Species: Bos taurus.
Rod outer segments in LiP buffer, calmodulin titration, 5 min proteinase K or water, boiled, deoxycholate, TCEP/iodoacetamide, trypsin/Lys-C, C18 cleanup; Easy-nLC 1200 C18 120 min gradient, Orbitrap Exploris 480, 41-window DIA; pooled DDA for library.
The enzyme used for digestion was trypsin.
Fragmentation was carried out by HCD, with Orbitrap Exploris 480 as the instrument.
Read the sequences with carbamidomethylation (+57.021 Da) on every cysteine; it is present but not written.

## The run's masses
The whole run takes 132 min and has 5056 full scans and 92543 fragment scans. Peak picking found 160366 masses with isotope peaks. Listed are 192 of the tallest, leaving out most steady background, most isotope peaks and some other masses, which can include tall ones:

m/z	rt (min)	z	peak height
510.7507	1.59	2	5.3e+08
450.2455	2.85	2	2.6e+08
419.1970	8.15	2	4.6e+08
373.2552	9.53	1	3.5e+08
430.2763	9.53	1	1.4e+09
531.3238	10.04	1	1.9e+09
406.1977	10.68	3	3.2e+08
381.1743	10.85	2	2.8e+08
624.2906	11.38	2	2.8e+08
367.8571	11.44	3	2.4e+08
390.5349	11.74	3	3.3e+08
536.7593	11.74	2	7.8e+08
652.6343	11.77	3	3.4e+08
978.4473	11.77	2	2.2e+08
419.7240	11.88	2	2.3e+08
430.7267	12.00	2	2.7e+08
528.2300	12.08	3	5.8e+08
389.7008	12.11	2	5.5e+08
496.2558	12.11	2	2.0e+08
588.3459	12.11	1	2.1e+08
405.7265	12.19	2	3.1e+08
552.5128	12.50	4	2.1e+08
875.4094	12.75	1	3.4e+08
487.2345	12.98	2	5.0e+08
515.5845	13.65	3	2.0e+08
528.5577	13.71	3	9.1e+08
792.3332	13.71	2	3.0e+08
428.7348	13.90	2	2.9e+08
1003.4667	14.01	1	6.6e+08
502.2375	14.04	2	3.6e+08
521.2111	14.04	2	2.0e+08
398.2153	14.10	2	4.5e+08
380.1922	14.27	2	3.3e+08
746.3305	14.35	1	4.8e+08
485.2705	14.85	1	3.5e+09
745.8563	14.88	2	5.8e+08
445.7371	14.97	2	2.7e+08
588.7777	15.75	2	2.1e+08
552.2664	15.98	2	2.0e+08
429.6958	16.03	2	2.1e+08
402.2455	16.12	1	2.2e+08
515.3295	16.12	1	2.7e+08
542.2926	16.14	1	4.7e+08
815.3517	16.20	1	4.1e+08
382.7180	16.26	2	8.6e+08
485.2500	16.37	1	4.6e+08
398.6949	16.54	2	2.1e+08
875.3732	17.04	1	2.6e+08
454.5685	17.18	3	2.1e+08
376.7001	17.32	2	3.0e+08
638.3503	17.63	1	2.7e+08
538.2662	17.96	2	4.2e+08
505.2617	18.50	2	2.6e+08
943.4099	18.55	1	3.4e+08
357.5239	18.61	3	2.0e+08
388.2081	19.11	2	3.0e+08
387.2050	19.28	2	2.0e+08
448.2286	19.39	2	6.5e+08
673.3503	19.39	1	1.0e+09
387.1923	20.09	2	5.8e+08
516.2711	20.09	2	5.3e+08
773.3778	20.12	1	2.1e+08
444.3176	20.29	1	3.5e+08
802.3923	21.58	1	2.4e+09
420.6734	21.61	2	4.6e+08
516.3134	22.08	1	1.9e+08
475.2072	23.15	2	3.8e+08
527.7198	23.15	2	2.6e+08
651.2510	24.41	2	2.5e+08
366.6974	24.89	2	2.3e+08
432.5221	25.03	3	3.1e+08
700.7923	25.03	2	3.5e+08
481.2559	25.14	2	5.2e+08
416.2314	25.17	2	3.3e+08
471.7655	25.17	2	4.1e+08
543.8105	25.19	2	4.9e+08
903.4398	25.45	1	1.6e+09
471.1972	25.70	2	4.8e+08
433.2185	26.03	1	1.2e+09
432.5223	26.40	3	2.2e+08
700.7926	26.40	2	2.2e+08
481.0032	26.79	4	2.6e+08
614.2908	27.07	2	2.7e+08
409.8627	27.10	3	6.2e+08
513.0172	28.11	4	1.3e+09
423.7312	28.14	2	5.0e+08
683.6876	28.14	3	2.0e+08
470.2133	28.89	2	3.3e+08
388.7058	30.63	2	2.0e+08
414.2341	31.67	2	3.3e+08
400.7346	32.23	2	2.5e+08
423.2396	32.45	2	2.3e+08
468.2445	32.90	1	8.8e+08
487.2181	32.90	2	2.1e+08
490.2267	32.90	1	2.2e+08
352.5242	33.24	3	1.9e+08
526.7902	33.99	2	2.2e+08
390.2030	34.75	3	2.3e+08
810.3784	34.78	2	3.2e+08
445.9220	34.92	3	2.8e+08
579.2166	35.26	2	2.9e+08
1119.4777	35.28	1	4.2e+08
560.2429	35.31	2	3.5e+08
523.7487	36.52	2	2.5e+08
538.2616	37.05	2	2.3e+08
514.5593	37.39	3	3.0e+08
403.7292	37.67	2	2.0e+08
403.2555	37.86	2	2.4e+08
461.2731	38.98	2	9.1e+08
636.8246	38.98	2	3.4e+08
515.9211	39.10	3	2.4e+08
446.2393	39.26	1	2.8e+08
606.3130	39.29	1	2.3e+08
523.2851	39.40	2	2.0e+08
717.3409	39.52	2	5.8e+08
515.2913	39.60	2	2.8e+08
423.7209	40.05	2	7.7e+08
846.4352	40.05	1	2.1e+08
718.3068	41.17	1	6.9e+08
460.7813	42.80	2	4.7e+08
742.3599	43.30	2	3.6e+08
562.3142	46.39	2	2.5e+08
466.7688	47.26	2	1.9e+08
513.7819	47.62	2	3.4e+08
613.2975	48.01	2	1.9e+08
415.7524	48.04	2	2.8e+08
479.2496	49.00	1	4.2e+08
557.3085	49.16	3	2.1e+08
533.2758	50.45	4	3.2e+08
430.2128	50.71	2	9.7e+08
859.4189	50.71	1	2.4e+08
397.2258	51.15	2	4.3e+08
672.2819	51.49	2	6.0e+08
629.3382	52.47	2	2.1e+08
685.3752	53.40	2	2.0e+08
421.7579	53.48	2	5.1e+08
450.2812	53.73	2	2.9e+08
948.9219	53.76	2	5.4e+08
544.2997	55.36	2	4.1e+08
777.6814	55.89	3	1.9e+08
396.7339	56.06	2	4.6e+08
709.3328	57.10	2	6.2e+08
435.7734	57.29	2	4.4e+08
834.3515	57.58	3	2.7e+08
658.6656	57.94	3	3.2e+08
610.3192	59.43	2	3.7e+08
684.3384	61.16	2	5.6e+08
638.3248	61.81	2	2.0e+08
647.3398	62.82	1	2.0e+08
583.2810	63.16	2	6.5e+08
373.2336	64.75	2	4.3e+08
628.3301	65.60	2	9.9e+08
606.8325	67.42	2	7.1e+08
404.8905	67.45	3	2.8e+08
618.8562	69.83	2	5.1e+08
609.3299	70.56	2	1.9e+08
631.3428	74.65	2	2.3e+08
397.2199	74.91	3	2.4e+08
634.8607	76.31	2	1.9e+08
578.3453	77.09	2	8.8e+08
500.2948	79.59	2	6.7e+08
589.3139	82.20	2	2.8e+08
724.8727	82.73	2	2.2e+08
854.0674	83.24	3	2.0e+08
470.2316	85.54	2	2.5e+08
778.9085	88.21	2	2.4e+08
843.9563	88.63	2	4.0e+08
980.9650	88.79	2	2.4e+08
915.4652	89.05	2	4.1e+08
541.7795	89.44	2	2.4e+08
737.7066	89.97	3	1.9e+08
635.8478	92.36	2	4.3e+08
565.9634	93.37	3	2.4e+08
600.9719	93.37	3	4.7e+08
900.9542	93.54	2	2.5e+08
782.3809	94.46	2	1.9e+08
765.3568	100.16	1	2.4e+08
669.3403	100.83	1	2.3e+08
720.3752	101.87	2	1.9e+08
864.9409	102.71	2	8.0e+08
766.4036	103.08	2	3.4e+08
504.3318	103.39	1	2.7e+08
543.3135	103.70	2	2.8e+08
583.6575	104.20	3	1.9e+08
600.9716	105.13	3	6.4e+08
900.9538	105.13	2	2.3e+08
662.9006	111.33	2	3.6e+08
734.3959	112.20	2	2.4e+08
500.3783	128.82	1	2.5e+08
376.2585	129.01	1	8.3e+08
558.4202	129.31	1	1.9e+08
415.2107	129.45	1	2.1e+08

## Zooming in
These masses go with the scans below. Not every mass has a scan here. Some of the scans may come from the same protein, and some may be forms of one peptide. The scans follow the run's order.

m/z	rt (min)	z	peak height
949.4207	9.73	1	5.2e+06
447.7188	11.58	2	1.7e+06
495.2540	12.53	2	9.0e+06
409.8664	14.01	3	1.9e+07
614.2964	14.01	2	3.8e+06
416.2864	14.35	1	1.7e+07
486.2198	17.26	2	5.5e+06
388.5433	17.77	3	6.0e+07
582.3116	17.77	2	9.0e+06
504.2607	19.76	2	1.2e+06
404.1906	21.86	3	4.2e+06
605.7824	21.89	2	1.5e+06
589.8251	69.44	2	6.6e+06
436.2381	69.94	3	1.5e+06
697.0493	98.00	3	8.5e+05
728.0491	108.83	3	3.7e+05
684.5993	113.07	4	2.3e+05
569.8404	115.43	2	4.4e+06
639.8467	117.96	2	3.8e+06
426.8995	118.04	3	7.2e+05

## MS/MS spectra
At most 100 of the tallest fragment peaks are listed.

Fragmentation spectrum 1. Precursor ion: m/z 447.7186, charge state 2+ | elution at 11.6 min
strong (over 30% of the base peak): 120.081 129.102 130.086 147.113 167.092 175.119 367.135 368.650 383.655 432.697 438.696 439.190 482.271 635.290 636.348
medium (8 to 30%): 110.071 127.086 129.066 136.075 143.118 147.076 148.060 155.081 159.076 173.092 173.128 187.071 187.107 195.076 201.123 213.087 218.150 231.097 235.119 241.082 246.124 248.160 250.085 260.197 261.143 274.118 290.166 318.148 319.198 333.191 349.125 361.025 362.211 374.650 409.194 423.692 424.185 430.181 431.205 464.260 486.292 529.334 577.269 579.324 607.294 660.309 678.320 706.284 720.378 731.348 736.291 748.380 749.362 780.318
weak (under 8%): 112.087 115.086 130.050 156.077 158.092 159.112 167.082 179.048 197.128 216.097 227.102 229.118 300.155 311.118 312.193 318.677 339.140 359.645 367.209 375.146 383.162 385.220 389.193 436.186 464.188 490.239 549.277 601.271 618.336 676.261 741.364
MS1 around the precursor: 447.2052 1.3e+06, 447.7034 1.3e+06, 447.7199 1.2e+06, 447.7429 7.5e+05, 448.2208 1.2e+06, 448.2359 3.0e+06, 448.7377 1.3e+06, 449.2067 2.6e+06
Assignment: EEGPPHTK
Chance of being right: 99%
Fragment assignments: y1-H2O at 129.10, y1 at 147.11, y1-NH3 at 130.09, y4 at 482.27, y6 at 636.35, imm H at 110.07, a2 at 231.10, b2-H2O at 241.08, y5 at 579.32, y2 at 248.16, y5^2+ at 290.17, y4-H2O at 464.26, y6^2+ at 318.68, y3 at 385.22, y6-H2O at 618.34, y3-H2O at 367.21, internal-GPPH at 389.19

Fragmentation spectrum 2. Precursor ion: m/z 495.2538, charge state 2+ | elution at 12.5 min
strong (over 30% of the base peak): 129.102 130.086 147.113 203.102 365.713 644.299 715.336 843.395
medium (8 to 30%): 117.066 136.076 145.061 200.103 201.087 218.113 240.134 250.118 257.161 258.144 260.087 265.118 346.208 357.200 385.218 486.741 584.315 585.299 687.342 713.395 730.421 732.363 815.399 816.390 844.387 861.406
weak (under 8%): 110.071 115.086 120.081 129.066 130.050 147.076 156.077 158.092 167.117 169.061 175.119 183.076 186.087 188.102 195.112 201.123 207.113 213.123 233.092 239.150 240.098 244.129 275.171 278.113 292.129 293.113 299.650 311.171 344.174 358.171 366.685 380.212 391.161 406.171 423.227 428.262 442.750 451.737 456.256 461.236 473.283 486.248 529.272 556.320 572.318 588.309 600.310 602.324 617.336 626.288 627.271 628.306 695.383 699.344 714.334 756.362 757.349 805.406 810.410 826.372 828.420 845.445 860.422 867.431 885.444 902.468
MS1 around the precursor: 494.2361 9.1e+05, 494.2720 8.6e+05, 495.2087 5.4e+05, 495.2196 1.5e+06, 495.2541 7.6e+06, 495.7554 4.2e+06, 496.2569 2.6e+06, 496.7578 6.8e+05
Assignment: SGDLRDAQK
Chance of being right: 99%
Fragment assignments: y1-H2O at 129.10, y1 at 147.11, b8 at 843.40, y1-NH3 at 130.09, b6 at 644.30, b7 at 715.34, y6^2+ at 365.71, a8 at 815.40, b2 at 145.06, p-NH3^2+ at 486.74, a7 at 687.34, b3 at 260.09, y2-NH3 at 258.14, internal-AQ at 200.10, a2 at 117.07, y3 at 346.21, y6-NH3^2+ at 357.20, y6 at 730.42, y6-NH3 at 713.40, internal-DLR at 385.22, y2-H2O at 257.16, b5 at 529.27, y7 at 845.45, y5-NH3 at 600.31, y5 at 617.34, y8 at 902.47, internal-LRDA at 456.26, y7-NH3 at 828.42, y8-NH3 at 885.44, y8^2+ at 451.74, y2 at 275.17, p-H2O^2+ at 486.25, b6-H2O at 626.29, y7^2+ at 423.23, b7^2+ at 358.17, y4 at 461.24, b8-NH3 at 826.37, b6-NH3 at 627.27

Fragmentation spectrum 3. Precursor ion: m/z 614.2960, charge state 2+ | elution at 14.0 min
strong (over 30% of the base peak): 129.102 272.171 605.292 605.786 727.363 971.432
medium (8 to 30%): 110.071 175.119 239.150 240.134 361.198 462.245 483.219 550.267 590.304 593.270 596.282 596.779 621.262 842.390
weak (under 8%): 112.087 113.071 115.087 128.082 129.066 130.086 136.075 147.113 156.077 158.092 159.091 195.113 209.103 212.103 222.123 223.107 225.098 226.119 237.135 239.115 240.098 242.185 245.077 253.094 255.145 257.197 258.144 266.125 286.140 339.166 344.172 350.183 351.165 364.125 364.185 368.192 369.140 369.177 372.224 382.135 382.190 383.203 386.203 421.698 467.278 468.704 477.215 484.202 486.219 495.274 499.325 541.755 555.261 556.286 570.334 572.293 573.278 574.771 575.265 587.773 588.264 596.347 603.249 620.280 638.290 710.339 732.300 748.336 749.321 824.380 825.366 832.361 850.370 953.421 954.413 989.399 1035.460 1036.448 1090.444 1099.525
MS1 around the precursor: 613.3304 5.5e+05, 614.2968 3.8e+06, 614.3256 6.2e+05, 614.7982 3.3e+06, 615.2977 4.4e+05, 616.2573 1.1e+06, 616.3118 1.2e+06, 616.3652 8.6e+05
Assignment: QKEDHQTWR
Chance of being right: 99%
Fragment assignments: p-NH3^2+ at 605.79, p-H2O^2+ at 605.29, y5 at 727.36, y7 at 971.43, b2-H2O at 239.15, y1 at 175.12, y4 at 590.30, y6 at 842.39, y3 at 462.25, imm H at 110.07, b2-NH3 at 240.13, b4-H2O at 483.22, y8^2+ at 550.27, b5-NH3 at 621.26, y2 at 361.20, b4-NH3 at 484.20, y5^2+ at 364.19, b6-NH3 at 749.32, y7-H2O^2+ at 477.22, y7-H2O at 953.42, b5 at 638.29, b3-NH3 at 369.18, y4-NH3 at 573.28, y6^2+ at 421.70, b3 at 386.20, y7^2+ at 486.22, y7-NH3 at 954.41, internal-ED at 245.08, y5-NH3 at 710.34, y4-H2O at 572.29, y1-NH3 at 158.09, imm R-NH3 at 112.09, imm W at 159.09, y8 at 1099.53, b3-H2O at 368.19, b5-H2O at 620.28, y6-NH3 at 825.37, b8-NH3 at 1036.45, b7-NH3 at 850.37, y8-NH3^2+ at 541.76, internal-DH at 253.09, b8-H2O at 1035.46, internal-HQ at 266.13, internal-KE at 258.14, y2-NH3 at 344.17, b6-H2O at 748.34, y6-H2O at 824.38, internal-EDH-H2O at 364.13, internal-EDH at 382.14, internal-DH-CO at 225.10

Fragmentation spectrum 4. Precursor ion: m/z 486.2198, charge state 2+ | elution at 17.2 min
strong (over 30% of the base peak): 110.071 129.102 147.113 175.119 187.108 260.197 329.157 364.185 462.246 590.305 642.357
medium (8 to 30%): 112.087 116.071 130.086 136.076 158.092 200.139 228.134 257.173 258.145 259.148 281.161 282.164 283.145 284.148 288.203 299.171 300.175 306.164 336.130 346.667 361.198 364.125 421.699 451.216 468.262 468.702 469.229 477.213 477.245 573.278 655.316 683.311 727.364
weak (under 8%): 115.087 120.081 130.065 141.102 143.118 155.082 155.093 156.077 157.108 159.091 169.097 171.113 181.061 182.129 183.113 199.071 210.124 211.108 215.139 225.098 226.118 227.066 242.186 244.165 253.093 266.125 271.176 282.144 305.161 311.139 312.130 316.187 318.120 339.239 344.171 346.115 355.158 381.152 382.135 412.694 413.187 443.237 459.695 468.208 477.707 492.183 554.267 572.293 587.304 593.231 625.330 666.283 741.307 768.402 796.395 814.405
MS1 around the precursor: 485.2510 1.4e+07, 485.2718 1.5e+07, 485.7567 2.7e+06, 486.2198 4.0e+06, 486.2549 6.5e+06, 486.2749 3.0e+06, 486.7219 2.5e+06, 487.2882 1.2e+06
Compared with scan 3, the neutral mass is about 256.15 Da lighter. Shared peaks include scan 3's y1, y2, y3, y4, y5, y5^2+ and y6^2+. Shifted by that mass: that scan's b5 to 382.14 (b3 here).
Assignment: EDHQTWR
Chance of being right: 99%
Fragment assignments: y1 at 175.12, imm H at 110.07, y4 at 590.31, y3 at 462.25, y5^2+ at 364.19, y1-NH3 at 158.09, b3-H2O at 364.13, p-H2O^2+ at 477.21, y4-NH3 at 573.28, y5 at 727.36, y2 at 361.20, imm R-NH3 at 112.09, y6^2+ at 421.70, y4-H2O at 572.29, p-NH3^2+ at 477.71, b3 at 382.14, internal-DHQ at 381.15, b4-H2O at 492.18, imm W at 159.09, y2-NH3 at 344.17, y1-H2O at 157.11, b5-H2O at 593.23, y6-H2O^2+ at 412.69, b2-H2O at 227.07, y6-NH3^2+ at 413.19

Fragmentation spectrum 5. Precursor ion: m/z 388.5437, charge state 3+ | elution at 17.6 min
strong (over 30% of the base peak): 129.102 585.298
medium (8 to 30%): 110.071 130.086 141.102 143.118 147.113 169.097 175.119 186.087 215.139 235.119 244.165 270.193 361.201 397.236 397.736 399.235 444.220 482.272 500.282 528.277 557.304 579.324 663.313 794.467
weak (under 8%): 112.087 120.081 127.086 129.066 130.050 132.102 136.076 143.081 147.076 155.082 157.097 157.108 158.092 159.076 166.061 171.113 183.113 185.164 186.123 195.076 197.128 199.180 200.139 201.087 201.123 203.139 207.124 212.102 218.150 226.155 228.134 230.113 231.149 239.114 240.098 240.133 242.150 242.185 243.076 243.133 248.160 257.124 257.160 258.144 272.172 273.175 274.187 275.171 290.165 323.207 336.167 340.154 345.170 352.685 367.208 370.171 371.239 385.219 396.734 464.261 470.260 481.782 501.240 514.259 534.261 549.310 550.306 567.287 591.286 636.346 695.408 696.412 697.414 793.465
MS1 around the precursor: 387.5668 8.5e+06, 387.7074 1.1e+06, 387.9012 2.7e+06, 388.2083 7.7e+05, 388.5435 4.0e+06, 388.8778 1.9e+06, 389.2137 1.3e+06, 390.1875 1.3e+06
Compared with scan 1, this peptide measures about 269.19 Da heavier. The peaks in common include scan 1's y1, y2, y3, y4, y5, y5^2+ and y6.
Assignment: RLEEGPPHTK
Chance of being right: 99%
Fragment assignments: y1-H2O at 129.10, b5 at 585.30, b3 at 399.24, y4 at 482.27, b4 at 528.28, y1 at 147.11, imm H at 110.07, b2 at 270.19, a4 at 500.28, y1-NH3 at 130.09, y5 at 579.32, a5 at 557.30, y2 at 248.16, y3 at 385.22, y4-H2O at 464.26, b2-NH3^2+ at 127.09, b5-H2O at 567.29, y5^2+ at 290.17, a3 at 371.24, y6 at 636.35, y3-H2O at 367.21, imm R-NH3 at 112.09, internal-PHT at 336.17

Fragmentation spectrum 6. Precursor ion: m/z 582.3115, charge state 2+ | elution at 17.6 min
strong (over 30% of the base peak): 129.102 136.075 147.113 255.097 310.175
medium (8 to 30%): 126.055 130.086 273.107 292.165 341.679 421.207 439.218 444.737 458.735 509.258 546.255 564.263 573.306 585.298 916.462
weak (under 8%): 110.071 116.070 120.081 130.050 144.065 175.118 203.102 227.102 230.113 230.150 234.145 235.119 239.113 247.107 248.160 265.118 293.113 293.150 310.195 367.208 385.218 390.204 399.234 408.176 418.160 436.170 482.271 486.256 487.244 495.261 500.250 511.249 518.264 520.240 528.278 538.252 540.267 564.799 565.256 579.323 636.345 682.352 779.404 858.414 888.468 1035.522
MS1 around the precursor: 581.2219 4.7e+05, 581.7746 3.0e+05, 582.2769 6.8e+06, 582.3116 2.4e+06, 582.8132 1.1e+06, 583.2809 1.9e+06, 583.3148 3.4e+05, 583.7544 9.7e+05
Same neutral mass as scan 5, at another charge and at about the same time. Shared peaks include scan 5's b4, b5, y1, y2, y3, y4, y5 and y6.
Assignment: RLEEGPPHTK
Chance of being right: 99%
Fragment assignments: y1 at 147.11, y1-H2O at 129.10, p-H2O^2+ at 573.31, b5 at 585.30, y1-NH3 at 130.09, b8^2+ at 458.74, b9^2+ at 509.26, b6^2+ at 341.68, b8 at 916.46, y2 at 248.16, a8 at 888.47, imm H at 110.07, b6 at 682.35, b4 at 528.28, b5^2+ at 293.15, b7 at 779.40, b9-H2O^2+ at 500.25, y6 at 636.35, y4 at 482.27, b3 at 399.23, y2-H2O at 230.15, b7^2+ at 390.20, y5 at 579.32, b4-NH3 at 511.25, y3-H2O at 367.21, y3 at 385.22

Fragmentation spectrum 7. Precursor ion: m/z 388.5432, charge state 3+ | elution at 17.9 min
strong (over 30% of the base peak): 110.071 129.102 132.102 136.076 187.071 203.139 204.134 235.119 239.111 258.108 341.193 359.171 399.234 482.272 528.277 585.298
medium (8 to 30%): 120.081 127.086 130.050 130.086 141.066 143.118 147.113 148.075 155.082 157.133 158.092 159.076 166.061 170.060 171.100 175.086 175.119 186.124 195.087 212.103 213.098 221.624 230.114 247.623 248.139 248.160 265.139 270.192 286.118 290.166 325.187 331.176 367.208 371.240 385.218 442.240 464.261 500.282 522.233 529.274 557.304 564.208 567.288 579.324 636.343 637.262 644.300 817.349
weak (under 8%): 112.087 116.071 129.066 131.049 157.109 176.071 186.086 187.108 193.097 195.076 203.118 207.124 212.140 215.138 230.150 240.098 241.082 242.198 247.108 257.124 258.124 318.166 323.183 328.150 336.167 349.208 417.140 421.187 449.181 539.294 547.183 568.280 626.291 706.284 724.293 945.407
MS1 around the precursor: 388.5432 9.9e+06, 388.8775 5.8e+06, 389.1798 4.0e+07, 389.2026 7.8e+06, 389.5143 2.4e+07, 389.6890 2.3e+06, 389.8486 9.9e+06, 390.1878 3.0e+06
The same neutral mass as scan 6, in a different charge state and at about the same time. The peaks in common include that scan's b4, b5, y1, y2, y3, y4, y5 and y6.
Assignment: RLEEGPPHTK
Chance of being right: 99%
Fragment assignments: b5 at 585.30, imm H at 110.07, y1-H2O at 129.10, b3 at 399.23, y4 at 482.27, b4 at 528.28, y1 at 147.11, b2 at 270.19, y1-NH3 at 130.09, y3 at 385.22, a5 at 557.30, b2-NH3^2+ at 127.09, y4-H2O at 464.26, b5-H2O at 567.29, y2 at 248.16, y5 at 579.32, y5^2+ at 290.17, a4 at 500.28, a3 at 371.24, y3-H2O at 367.21, y6 at 636.34, internal-PHT at 336.17, y2-H2O at 230.15, imm R-NH3 at 112.09, y2-NH3^2+ at 116.07, a2 at 242.20

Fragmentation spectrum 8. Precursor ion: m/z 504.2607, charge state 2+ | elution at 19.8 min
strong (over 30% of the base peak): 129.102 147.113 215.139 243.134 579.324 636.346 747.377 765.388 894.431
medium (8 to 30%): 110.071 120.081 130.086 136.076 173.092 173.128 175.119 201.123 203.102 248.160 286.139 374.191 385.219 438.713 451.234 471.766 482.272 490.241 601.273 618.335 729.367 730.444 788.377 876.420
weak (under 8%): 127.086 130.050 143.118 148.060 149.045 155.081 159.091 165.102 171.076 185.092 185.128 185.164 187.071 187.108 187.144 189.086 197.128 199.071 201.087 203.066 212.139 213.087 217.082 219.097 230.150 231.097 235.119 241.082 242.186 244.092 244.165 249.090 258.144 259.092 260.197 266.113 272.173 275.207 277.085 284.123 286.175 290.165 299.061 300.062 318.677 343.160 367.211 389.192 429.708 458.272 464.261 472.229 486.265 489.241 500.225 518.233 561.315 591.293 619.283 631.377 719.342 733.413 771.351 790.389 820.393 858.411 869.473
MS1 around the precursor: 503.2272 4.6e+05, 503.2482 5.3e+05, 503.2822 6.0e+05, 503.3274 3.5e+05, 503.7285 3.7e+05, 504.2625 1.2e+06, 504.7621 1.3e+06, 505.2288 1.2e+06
Compared with scan 1, this peptide measures about 113.08 Da heavier. Recurring here: scan 1's y1, y2, y3, y4, y5, y5^2+, y6 and y6^2+.
Assignment: LEEGPPHTK
Chance of being right: 99%
Fragment assignments: a2 at 215.14, y7 at 765.39, b2 at 243.13, y1-H2O at 129.10, y6 at 636.35, y7-H2O at 747.38, y5 at 579.32, y1 at 147.11, y8 at 894.43, y1-NH3 at 130.09, y4 at 482.27, y8-H2O at 876.42, imm H at 110.07, y2 at 248.16, y7-H2O^2+ at 374.19, y6-H2O at 618.34, y8-H2O^2+ at 438.71, y3 at 385.22, internal-GP at 155.08, internal-GPPH at 389.19, internal-EG at 187.07, internal-PH at 235.12, y5-H2O at 561.32, internal-EE at 259.09, internal-EE-H2O at 241.08, y4-H2O at 464.26, internal-EGP at 284.12, internal-GP-CO at 127.09, y6^2+ at 318.68, y5^2+ at 290.17, internal-EGP-H2O at 266.11, y3-H2O at 367.21, y2-H2O at 230.15, internal-EE-CO at 231.10

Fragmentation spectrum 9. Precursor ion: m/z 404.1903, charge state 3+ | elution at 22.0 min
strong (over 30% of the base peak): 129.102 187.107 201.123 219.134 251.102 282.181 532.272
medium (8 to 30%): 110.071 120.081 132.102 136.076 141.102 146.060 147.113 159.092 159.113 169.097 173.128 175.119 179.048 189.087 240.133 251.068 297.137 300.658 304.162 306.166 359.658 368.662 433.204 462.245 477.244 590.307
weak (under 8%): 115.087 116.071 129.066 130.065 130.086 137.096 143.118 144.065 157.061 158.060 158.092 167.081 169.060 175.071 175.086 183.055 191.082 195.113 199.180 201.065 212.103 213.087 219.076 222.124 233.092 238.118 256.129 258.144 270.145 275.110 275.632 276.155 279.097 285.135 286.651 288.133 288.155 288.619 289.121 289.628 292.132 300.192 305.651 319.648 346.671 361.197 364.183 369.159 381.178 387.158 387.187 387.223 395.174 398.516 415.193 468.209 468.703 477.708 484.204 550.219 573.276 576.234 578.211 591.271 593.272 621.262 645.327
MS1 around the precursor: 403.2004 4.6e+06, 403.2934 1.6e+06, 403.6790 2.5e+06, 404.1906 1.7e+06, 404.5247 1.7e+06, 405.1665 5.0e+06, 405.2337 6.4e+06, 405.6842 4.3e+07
Against scan 3, the neutral mass is about 17.03 Da lighter. Recurring here: scan 3's y1, y2, y3, y4 and y5^2+. Moved by the same mass: scan 3's b5 to 621.26.
Assignment: (-17.03)-QKEDHQTWR
Chance of being right: 90%
Fragment assignments: y1 at 175.12, imm H at 110.07, y4 at 590.31, y3 at 462.25, imm W at 159.09, b2 at 240.13, y4-NH3 at 573.28, b5 at 621.26, y2 at 361.20, y1-NH3 at 158.09, y5^2+ at 364.18, p-NH3^3+ at 398.52, y7-NH3^2+ at 477.71, b2-H2O at 222.12, b4 at 484.20, y4-H2O^2+ at 286.65

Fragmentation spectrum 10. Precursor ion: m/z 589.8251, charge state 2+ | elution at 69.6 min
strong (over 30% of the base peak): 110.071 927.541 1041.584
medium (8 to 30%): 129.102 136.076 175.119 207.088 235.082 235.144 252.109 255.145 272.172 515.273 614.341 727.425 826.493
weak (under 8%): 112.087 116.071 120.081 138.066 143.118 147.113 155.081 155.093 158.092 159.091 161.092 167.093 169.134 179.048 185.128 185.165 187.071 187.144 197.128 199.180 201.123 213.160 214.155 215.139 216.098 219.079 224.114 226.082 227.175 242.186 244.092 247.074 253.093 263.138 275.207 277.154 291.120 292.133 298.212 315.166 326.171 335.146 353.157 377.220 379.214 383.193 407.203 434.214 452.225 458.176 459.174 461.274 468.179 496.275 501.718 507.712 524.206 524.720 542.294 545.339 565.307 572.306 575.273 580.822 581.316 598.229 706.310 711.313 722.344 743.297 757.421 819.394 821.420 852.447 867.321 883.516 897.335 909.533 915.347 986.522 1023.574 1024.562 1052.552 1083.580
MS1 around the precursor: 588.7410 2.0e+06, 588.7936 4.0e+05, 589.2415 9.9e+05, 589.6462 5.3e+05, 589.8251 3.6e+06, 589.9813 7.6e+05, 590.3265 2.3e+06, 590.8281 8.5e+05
Assignment: HNTVLVGWPR
Chance of being right: 99%
Fragment assignments: imm H at 110.07, y9 at 1041.58, y8 at 927.54, b2 at 252.11, y6 at 727.43, y7 at 826.49, y2 at 272.17, y2-NH3 at 255.15, y1 at 175.12, y5 at 614.34, y4 at 515.27, b2-NH3 at 235.08, y9-NH3 at 1024.56, p-NH3^2+ at 581.32, y8-H2O at 909.53, p-H2O^2+ at 580.82, b3 at 353.16, imm W at 159.09, y9-H2O at 1023.57, a2 at 224.11, internal-VL at 213.16, internal-TV at 201.12, internal-NTV at 315.17, internal-VL-CO at 185.17, b4 at 452.23, internal-NT at 216.10, b5 at 565.31, b4-H2O at 434.21, y1-NH3 at 158.09, b9-H2O at 986.52, imm R-NH3 at 112.09, b3-H2O at 335.15

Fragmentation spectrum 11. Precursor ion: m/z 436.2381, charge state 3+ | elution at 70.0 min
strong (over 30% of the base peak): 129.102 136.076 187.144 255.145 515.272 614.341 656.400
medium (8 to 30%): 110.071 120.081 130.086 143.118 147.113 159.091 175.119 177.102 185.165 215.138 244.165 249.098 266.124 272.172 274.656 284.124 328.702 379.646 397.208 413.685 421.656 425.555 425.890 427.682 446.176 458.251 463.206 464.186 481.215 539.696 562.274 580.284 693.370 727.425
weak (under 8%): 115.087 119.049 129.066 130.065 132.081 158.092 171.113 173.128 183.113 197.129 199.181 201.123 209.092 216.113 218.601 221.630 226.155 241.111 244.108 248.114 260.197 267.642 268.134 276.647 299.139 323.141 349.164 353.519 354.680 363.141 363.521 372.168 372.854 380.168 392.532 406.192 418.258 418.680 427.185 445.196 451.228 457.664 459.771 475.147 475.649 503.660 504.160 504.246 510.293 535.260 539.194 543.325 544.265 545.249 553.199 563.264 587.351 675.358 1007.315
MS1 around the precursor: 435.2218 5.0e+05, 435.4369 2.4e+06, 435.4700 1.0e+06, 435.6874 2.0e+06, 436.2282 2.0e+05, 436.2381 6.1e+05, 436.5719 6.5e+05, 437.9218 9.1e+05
Against scan 10, the neutral mass is about 128.06 Da heavier. Shared peaks include scan 10's y1, y2, y4, y5 and y6. Moved by the same mass: that scan's b2 to 380.17 (b3 here), b3 to 481.22 (b4 here), b4 to 580.28 (b5 here), b5 to 693.37 (b6 here).
Assignment: QHNTVLVGWPR
Chance of being right: 99%
Fragment assignments: y4 at 515.27, y5 at 614.34, y2-NH3 at 255.15, y6 at 727.43, y2 at 272.17, b5 at 580.28, b4 at 481.22, y1 at 175.12, imm H at 110.07, b4-NH3 at 464.19, b4-H2O at 463.21, imm W at 159.09, b5-H2O at 562.27, b2-NH3 at 249.10, b2 at 266.12, b6 at 693.37, y3 at 458.25, b2-H2O at 248.11, b3-NH3 at 363.14, b3 at 380.17, b6-H2O at 675.36, y1-NH3 at 158.09, b4^2+ at 241.11

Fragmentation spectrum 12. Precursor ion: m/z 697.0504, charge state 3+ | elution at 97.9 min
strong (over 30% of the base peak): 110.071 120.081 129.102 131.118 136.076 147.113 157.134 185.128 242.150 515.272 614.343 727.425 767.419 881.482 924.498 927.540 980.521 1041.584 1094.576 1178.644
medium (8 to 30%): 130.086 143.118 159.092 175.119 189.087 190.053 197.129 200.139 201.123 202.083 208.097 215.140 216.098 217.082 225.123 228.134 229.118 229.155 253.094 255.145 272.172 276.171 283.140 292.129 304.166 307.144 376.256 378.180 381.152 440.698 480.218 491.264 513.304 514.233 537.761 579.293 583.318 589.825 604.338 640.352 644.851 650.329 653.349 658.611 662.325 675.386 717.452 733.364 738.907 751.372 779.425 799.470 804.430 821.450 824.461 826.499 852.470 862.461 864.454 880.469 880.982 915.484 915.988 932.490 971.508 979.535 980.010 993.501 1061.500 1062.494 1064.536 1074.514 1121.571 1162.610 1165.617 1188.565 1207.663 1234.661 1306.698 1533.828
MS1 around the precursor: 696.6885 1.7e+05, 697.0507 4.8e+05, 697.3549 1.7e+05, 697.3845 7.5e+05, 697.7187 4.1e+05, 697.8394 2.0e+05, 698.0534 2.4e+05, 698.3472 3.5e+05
Against scan 11, this peptide measures about 782.44 Da heavier. The peaks in common include that scan's y1, y2, y4, y5 and y6.
Assignment: IQSGGLGGLQHNTVLVGWPR
Chance of being right: 99%
Fragment assignments: y18^2+ at 924.50, y10 at 1178.64, b2 at 242.15, y9 at 1041.58, y4 at 515.27, imm H at 110.07, y6 at 727.43, y19-NH3^2+ isotope at 980.52, y5 at 614.34, y14^2+ at 767.42, y8 at 927.54, y17^2+ isotope at 881.48, b2-NH3 at 225.12, y2 at 272.17, y17^2+ at 880.98, y11 at 1306.70, y1 at 175.12, y16^2+ at 852.47, y18-NH3^2+ at 915.99, internal-GGL at 228.13, y19-NH3^2+ at 980.01, imm W at 159.09, y13^2+ at 738.91, y2-NH3 at 255.15, b16-NH3^2+ at 779.43, y7 at 826.50, y10^2+ at 589.83, y18-H2O^2+ at 915.48, y14 at 1533.83, y11-H2O^2+ at 644.85, internal-SGG at 202.08

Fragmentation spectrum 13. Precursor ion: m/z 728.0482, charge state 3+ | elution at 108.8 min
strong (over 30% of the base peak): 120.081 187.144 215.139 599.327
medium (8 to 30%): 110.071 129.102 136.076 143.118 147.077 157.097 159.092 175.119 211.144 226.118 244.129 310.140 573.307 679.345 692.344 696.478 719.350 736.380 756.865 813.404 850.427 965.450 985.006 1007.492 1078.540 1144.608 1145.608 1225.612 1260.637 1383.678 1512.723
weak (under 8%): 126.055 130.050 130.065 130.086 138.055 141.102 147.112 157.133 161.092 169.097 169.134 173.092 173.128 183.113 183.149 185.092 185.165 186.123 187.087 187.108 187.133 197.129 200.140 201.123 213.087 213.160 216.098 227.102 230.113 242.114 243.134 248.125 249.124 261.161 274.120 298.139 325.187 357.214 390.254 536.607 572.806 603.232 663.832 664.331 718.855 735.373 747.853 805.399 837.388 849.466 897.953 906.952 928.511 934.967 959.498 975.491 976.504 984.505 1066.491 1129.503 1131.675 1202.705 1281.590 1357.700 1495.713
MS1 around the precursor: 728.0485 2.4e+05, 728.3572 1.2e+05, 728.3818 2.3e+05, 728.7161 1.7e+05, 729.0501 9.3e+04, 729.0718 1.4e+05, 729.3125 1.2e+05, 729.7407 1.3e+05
Assignment: TIVGSVLEGTFLDNHPQAQR
Chance of being right: 99%
Fragment assignments: a2 at 187.14, b2 at 215.14, y5 at 599.33, imm F at 120.08, y1 at 175.12, internal-VG-CO at 129.10, imm H at 110.07, y12 at 1383.68, internal-PQ at 226.12, y8 at 965.45, y9 at 1078.54, y7 at 850.43, y12^2+ at 692.34, y14^2+ at 813.40, y18^2+ isotope at 985.01, internal-VG at 157.10, y13^2+ at 756.87, y6 at 736.38, y10 at 1225.61, internal-VGS at 244.13, y13 at 1512.72, internal-LE at 243.13, y17^2+ at 934.97, internal-SV at 187.11, y18^2+ at 984.51, y18-H2O^2+ at 975.49, b2-H2O at 197.13, internal-IV-CO at 185.17, y13-H2O^2+ at 747.85, internal-IVGS at 357.21, y11^2+ isotope at 664.33, internal-SV-H2O at 169.10, y16-NH3^2+ at 897.95, y11^2+ at 663.83, internal-TF at 249.12, internal-FL at 261.16, internal-IV at 213.16

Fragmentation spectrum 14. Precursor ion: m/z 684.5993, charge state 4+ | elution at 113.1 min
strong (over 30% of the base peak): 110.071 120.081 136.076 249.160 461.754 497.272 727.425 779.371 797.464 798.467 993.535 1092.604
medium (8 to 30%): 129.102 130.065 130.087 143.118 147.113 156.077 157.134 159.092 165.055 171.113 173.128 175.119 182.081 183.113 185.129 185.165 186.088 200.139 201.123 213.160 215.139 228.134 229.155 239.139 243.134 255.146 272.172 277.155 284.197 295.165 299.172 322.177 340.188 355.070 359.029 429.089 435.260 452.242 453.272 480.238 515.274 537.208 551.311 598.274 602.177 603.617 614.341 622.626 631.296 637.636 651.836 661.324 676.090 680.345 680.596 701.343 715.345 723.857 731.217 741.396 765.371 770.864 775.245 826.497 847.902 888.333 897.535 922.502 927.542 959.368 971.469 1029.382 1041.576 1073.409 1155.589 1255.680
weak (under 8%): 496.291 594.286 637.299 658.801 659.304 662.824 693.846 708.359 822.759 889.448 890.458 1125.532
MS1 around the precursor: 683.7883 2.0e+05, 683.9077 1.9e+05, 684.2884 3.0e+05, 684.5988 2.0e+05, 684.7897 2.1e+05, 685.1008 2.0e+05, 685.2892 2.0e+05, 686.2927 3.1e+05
Assignment: DGVSHLIQSGGLGGLQHNTVLVGWPR plus a potassium ion in place of a proton (+37.956 Da), site not determined
Chance of being right: 40%
Fragment assignments: imm H at 110.07, y6 at 727.43, b16^2+ at 779.37, y21-H2O^2+ at 1092.60, y5 at 614.34, y8 at 927.54, y4 at 515.27, b18^3+ at 603.62, y7 at 826.50, p-NH3^4+ at 680.35, y9 at 1041.58, p-NH3^4+ isotope at 680.60, internal-GGL at 228.13, b15^2+ at 715.35, b17^2+ at 847.90, b19^3+ isotope at 637.64, internal-GLQ at 299.17, imm W at 159.09, y1 at 175.12, b16-NH3^2+ at 770.86, y2-NH3 at 255.15, y2 at 272.17, b14^2+ isotope at 659.30, b19^3+ at 637.30, b14^2+ at 658.80

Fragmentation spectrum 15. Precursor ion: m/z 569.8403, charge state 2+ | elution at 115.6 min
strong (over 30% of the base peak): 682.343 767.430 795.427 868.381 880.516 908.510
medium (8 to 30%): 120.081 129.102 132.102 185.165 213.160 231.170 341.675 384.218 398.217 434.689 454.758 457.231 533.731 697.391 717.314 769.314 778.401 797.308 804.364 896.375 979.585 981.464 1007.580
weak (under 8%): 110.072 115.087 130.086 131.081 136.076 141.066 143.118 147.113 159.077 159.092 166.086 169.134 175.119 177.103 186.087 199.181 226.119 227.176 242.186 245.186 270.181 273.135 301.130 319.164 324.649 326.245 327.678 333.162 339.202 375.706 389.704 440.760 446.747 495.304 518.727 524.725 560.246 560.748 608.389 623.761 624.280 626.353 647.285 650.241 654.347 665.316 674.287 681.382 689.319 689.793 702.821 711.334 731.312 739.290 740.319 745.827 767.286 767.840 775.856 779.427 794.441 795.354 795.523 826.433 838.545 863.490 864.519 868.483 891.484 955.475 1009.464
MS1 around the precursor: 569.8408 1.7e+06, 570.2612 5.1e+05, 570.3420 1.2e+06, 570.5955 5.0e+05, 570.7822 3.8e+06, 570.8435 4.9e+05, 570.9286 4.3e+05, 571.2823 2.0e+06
Assignment: NWRPQLLVL
Chance of being right: 99%
Fragment assignments: b6 at 795.43, b7 at 908.51, a7 at 880.52, b5 at 682.34, a6 at 767.43, y2 at 231.17, y1 at 132.10, b5^2+ at 341.68, b6^2+ at 398.22, a8 at 979.59, b8 at 1007.58, b3 at 457.23, b7^2+ at 454.76, y2-H2O at 213.16, b6-NH3 at 778.40, a2 at 273.14, internal-PQ at 226.12, y7 at 838.55, internal-PQL at 339.20, imm W at 159.09, b5-NH3^2+ at 333.16, b6-NH3^2+ at 389.70, b5-NH3 at 665.32, internal-RPQL at 495.30, internal-LL-CO at 199.18, b7-NH3 at 891.48, a5 at 654.35, internal-LL at 227.18, b2 at 301.13, y3-H2O at 326.25

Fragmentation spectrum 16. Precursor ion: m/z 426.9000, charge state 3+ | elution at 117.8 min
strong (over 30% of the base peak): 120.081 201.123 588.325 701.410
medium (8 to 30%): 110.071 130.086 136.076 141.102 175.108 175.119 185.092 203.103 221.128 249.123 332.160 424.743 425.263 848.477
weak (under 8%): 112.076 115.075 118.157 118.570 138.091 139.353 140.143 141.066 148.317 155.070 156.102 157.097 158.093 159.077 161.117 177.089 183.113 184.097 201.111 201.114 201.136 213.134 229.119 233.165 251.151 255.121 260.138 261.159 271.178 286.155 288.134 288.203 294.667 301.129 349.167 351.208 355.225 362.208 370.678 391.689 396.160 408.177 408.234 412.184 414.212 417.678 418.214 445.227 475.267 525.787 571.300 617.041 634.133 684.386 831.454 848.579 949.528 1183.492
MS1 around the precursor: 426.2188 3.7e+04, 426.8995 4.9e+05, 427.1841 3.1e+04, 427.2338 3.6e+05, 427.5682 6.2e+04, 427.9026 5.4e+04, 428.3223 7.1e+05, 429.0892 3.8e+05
Assignment: DLTTFLYHLR
Chance of being right: 99%
Fragment assignments: a2 at 201.12, y4 at 588.33, imm F at 120.08, y5 at 701.41, y6 at 848.48, y3 at 425.26, internal-TF-CO at 221.13, internal-TT-CO at 175.11, y1 at 175.12, imm Y at 136.08, y6^2+ at 424.74, internal-TT at 203.10, imm H at 110.07, internal-TF at 249.12, internal-TT-H2O at 185.09, internal-FL-CO at 233.17, b2 at 229.12, y2 at 288.20, y5^2+ at 351.21, internal-YH at 301.13, y4^2+ at 294.67, y7 at 949.53, y3^2+ at 213.13, y3-NH3 at 408.23, internal-LYH at 414.21, y7^2+ at 475.27, y5-NH3 at 684.39, y6-NH3 at 831.45, internal-FL at 261.16, y2-NH3 at 271.18, y8^2+ at 525.79, y4-NH3^2+ at 286.16, y4-NH3 at 571.30, internal-TFL at 362.21, internal-HL at 251.15, y1-NH3 at 158.09

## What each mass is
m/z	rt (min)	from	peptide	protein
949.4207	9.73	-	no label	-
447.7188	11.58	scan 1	EEGPPHTK	SLC12A5
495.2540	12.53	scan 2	SGDLRDAQK	SLC12A5
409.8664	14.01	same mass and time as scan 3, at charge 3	QKEDHQTWR	SLC12A5
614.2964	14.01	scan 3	QKEDHQTWR	SLC12A5
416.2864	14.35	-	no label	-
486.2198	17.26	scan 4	EDHQTWR	SLC12A5
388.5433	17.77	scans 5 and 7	RLEEGPPHTK	SLC12A5
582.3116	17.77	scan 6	RLEEGPPHTK	SLC12A5
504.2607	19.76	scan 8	LEEGPPHTK	SLC12A5
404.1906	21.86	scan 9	(-17.03)-QKEDHQTWR	SLC12A5
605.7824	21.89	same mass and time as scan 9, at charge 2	(-17.03)-QKEDHQTWR	SLC12A5
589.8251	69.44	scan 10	HNTVLVGWPR	SLC12A5
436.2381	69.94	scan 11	QHNTVLVGWPR	SLC12A5
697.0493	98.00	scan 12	IQSGGLGGLQHNTVLVGWPR	SLC12A5
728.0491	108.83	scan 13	TIVGSVLEGTFLDNHPQAQR	SLC12A5
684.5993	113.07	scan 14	DGVSHLIQSGGLGGLQHNTVLVGWPR with a potassium ion in place of a proton (+37.956 Da); the site is not settled (only a guess)	SLC12A5, if the peptide is right
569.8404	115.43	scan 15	NWRPQLLVL	SLC12A5
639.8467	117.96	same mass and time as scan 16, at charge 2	DLTTFLYHLR	SLC12A5
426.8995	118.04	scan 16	DLTTFLYHLR	SLC12A5

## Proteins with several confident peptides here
- Scans 1, 2, 3, 4, 5, 6, 7, 8, 9, 10, 11, 12, 13, 15 and 16: 12 peptides of Solute carrier family 12 member 5 (SLC12A5, A8KC65). These scans cover residues 474-482, 712-730, 758-777, 811-830, 834-842 and 927-936 of its 1169 residues. Scan 14 may belong here too.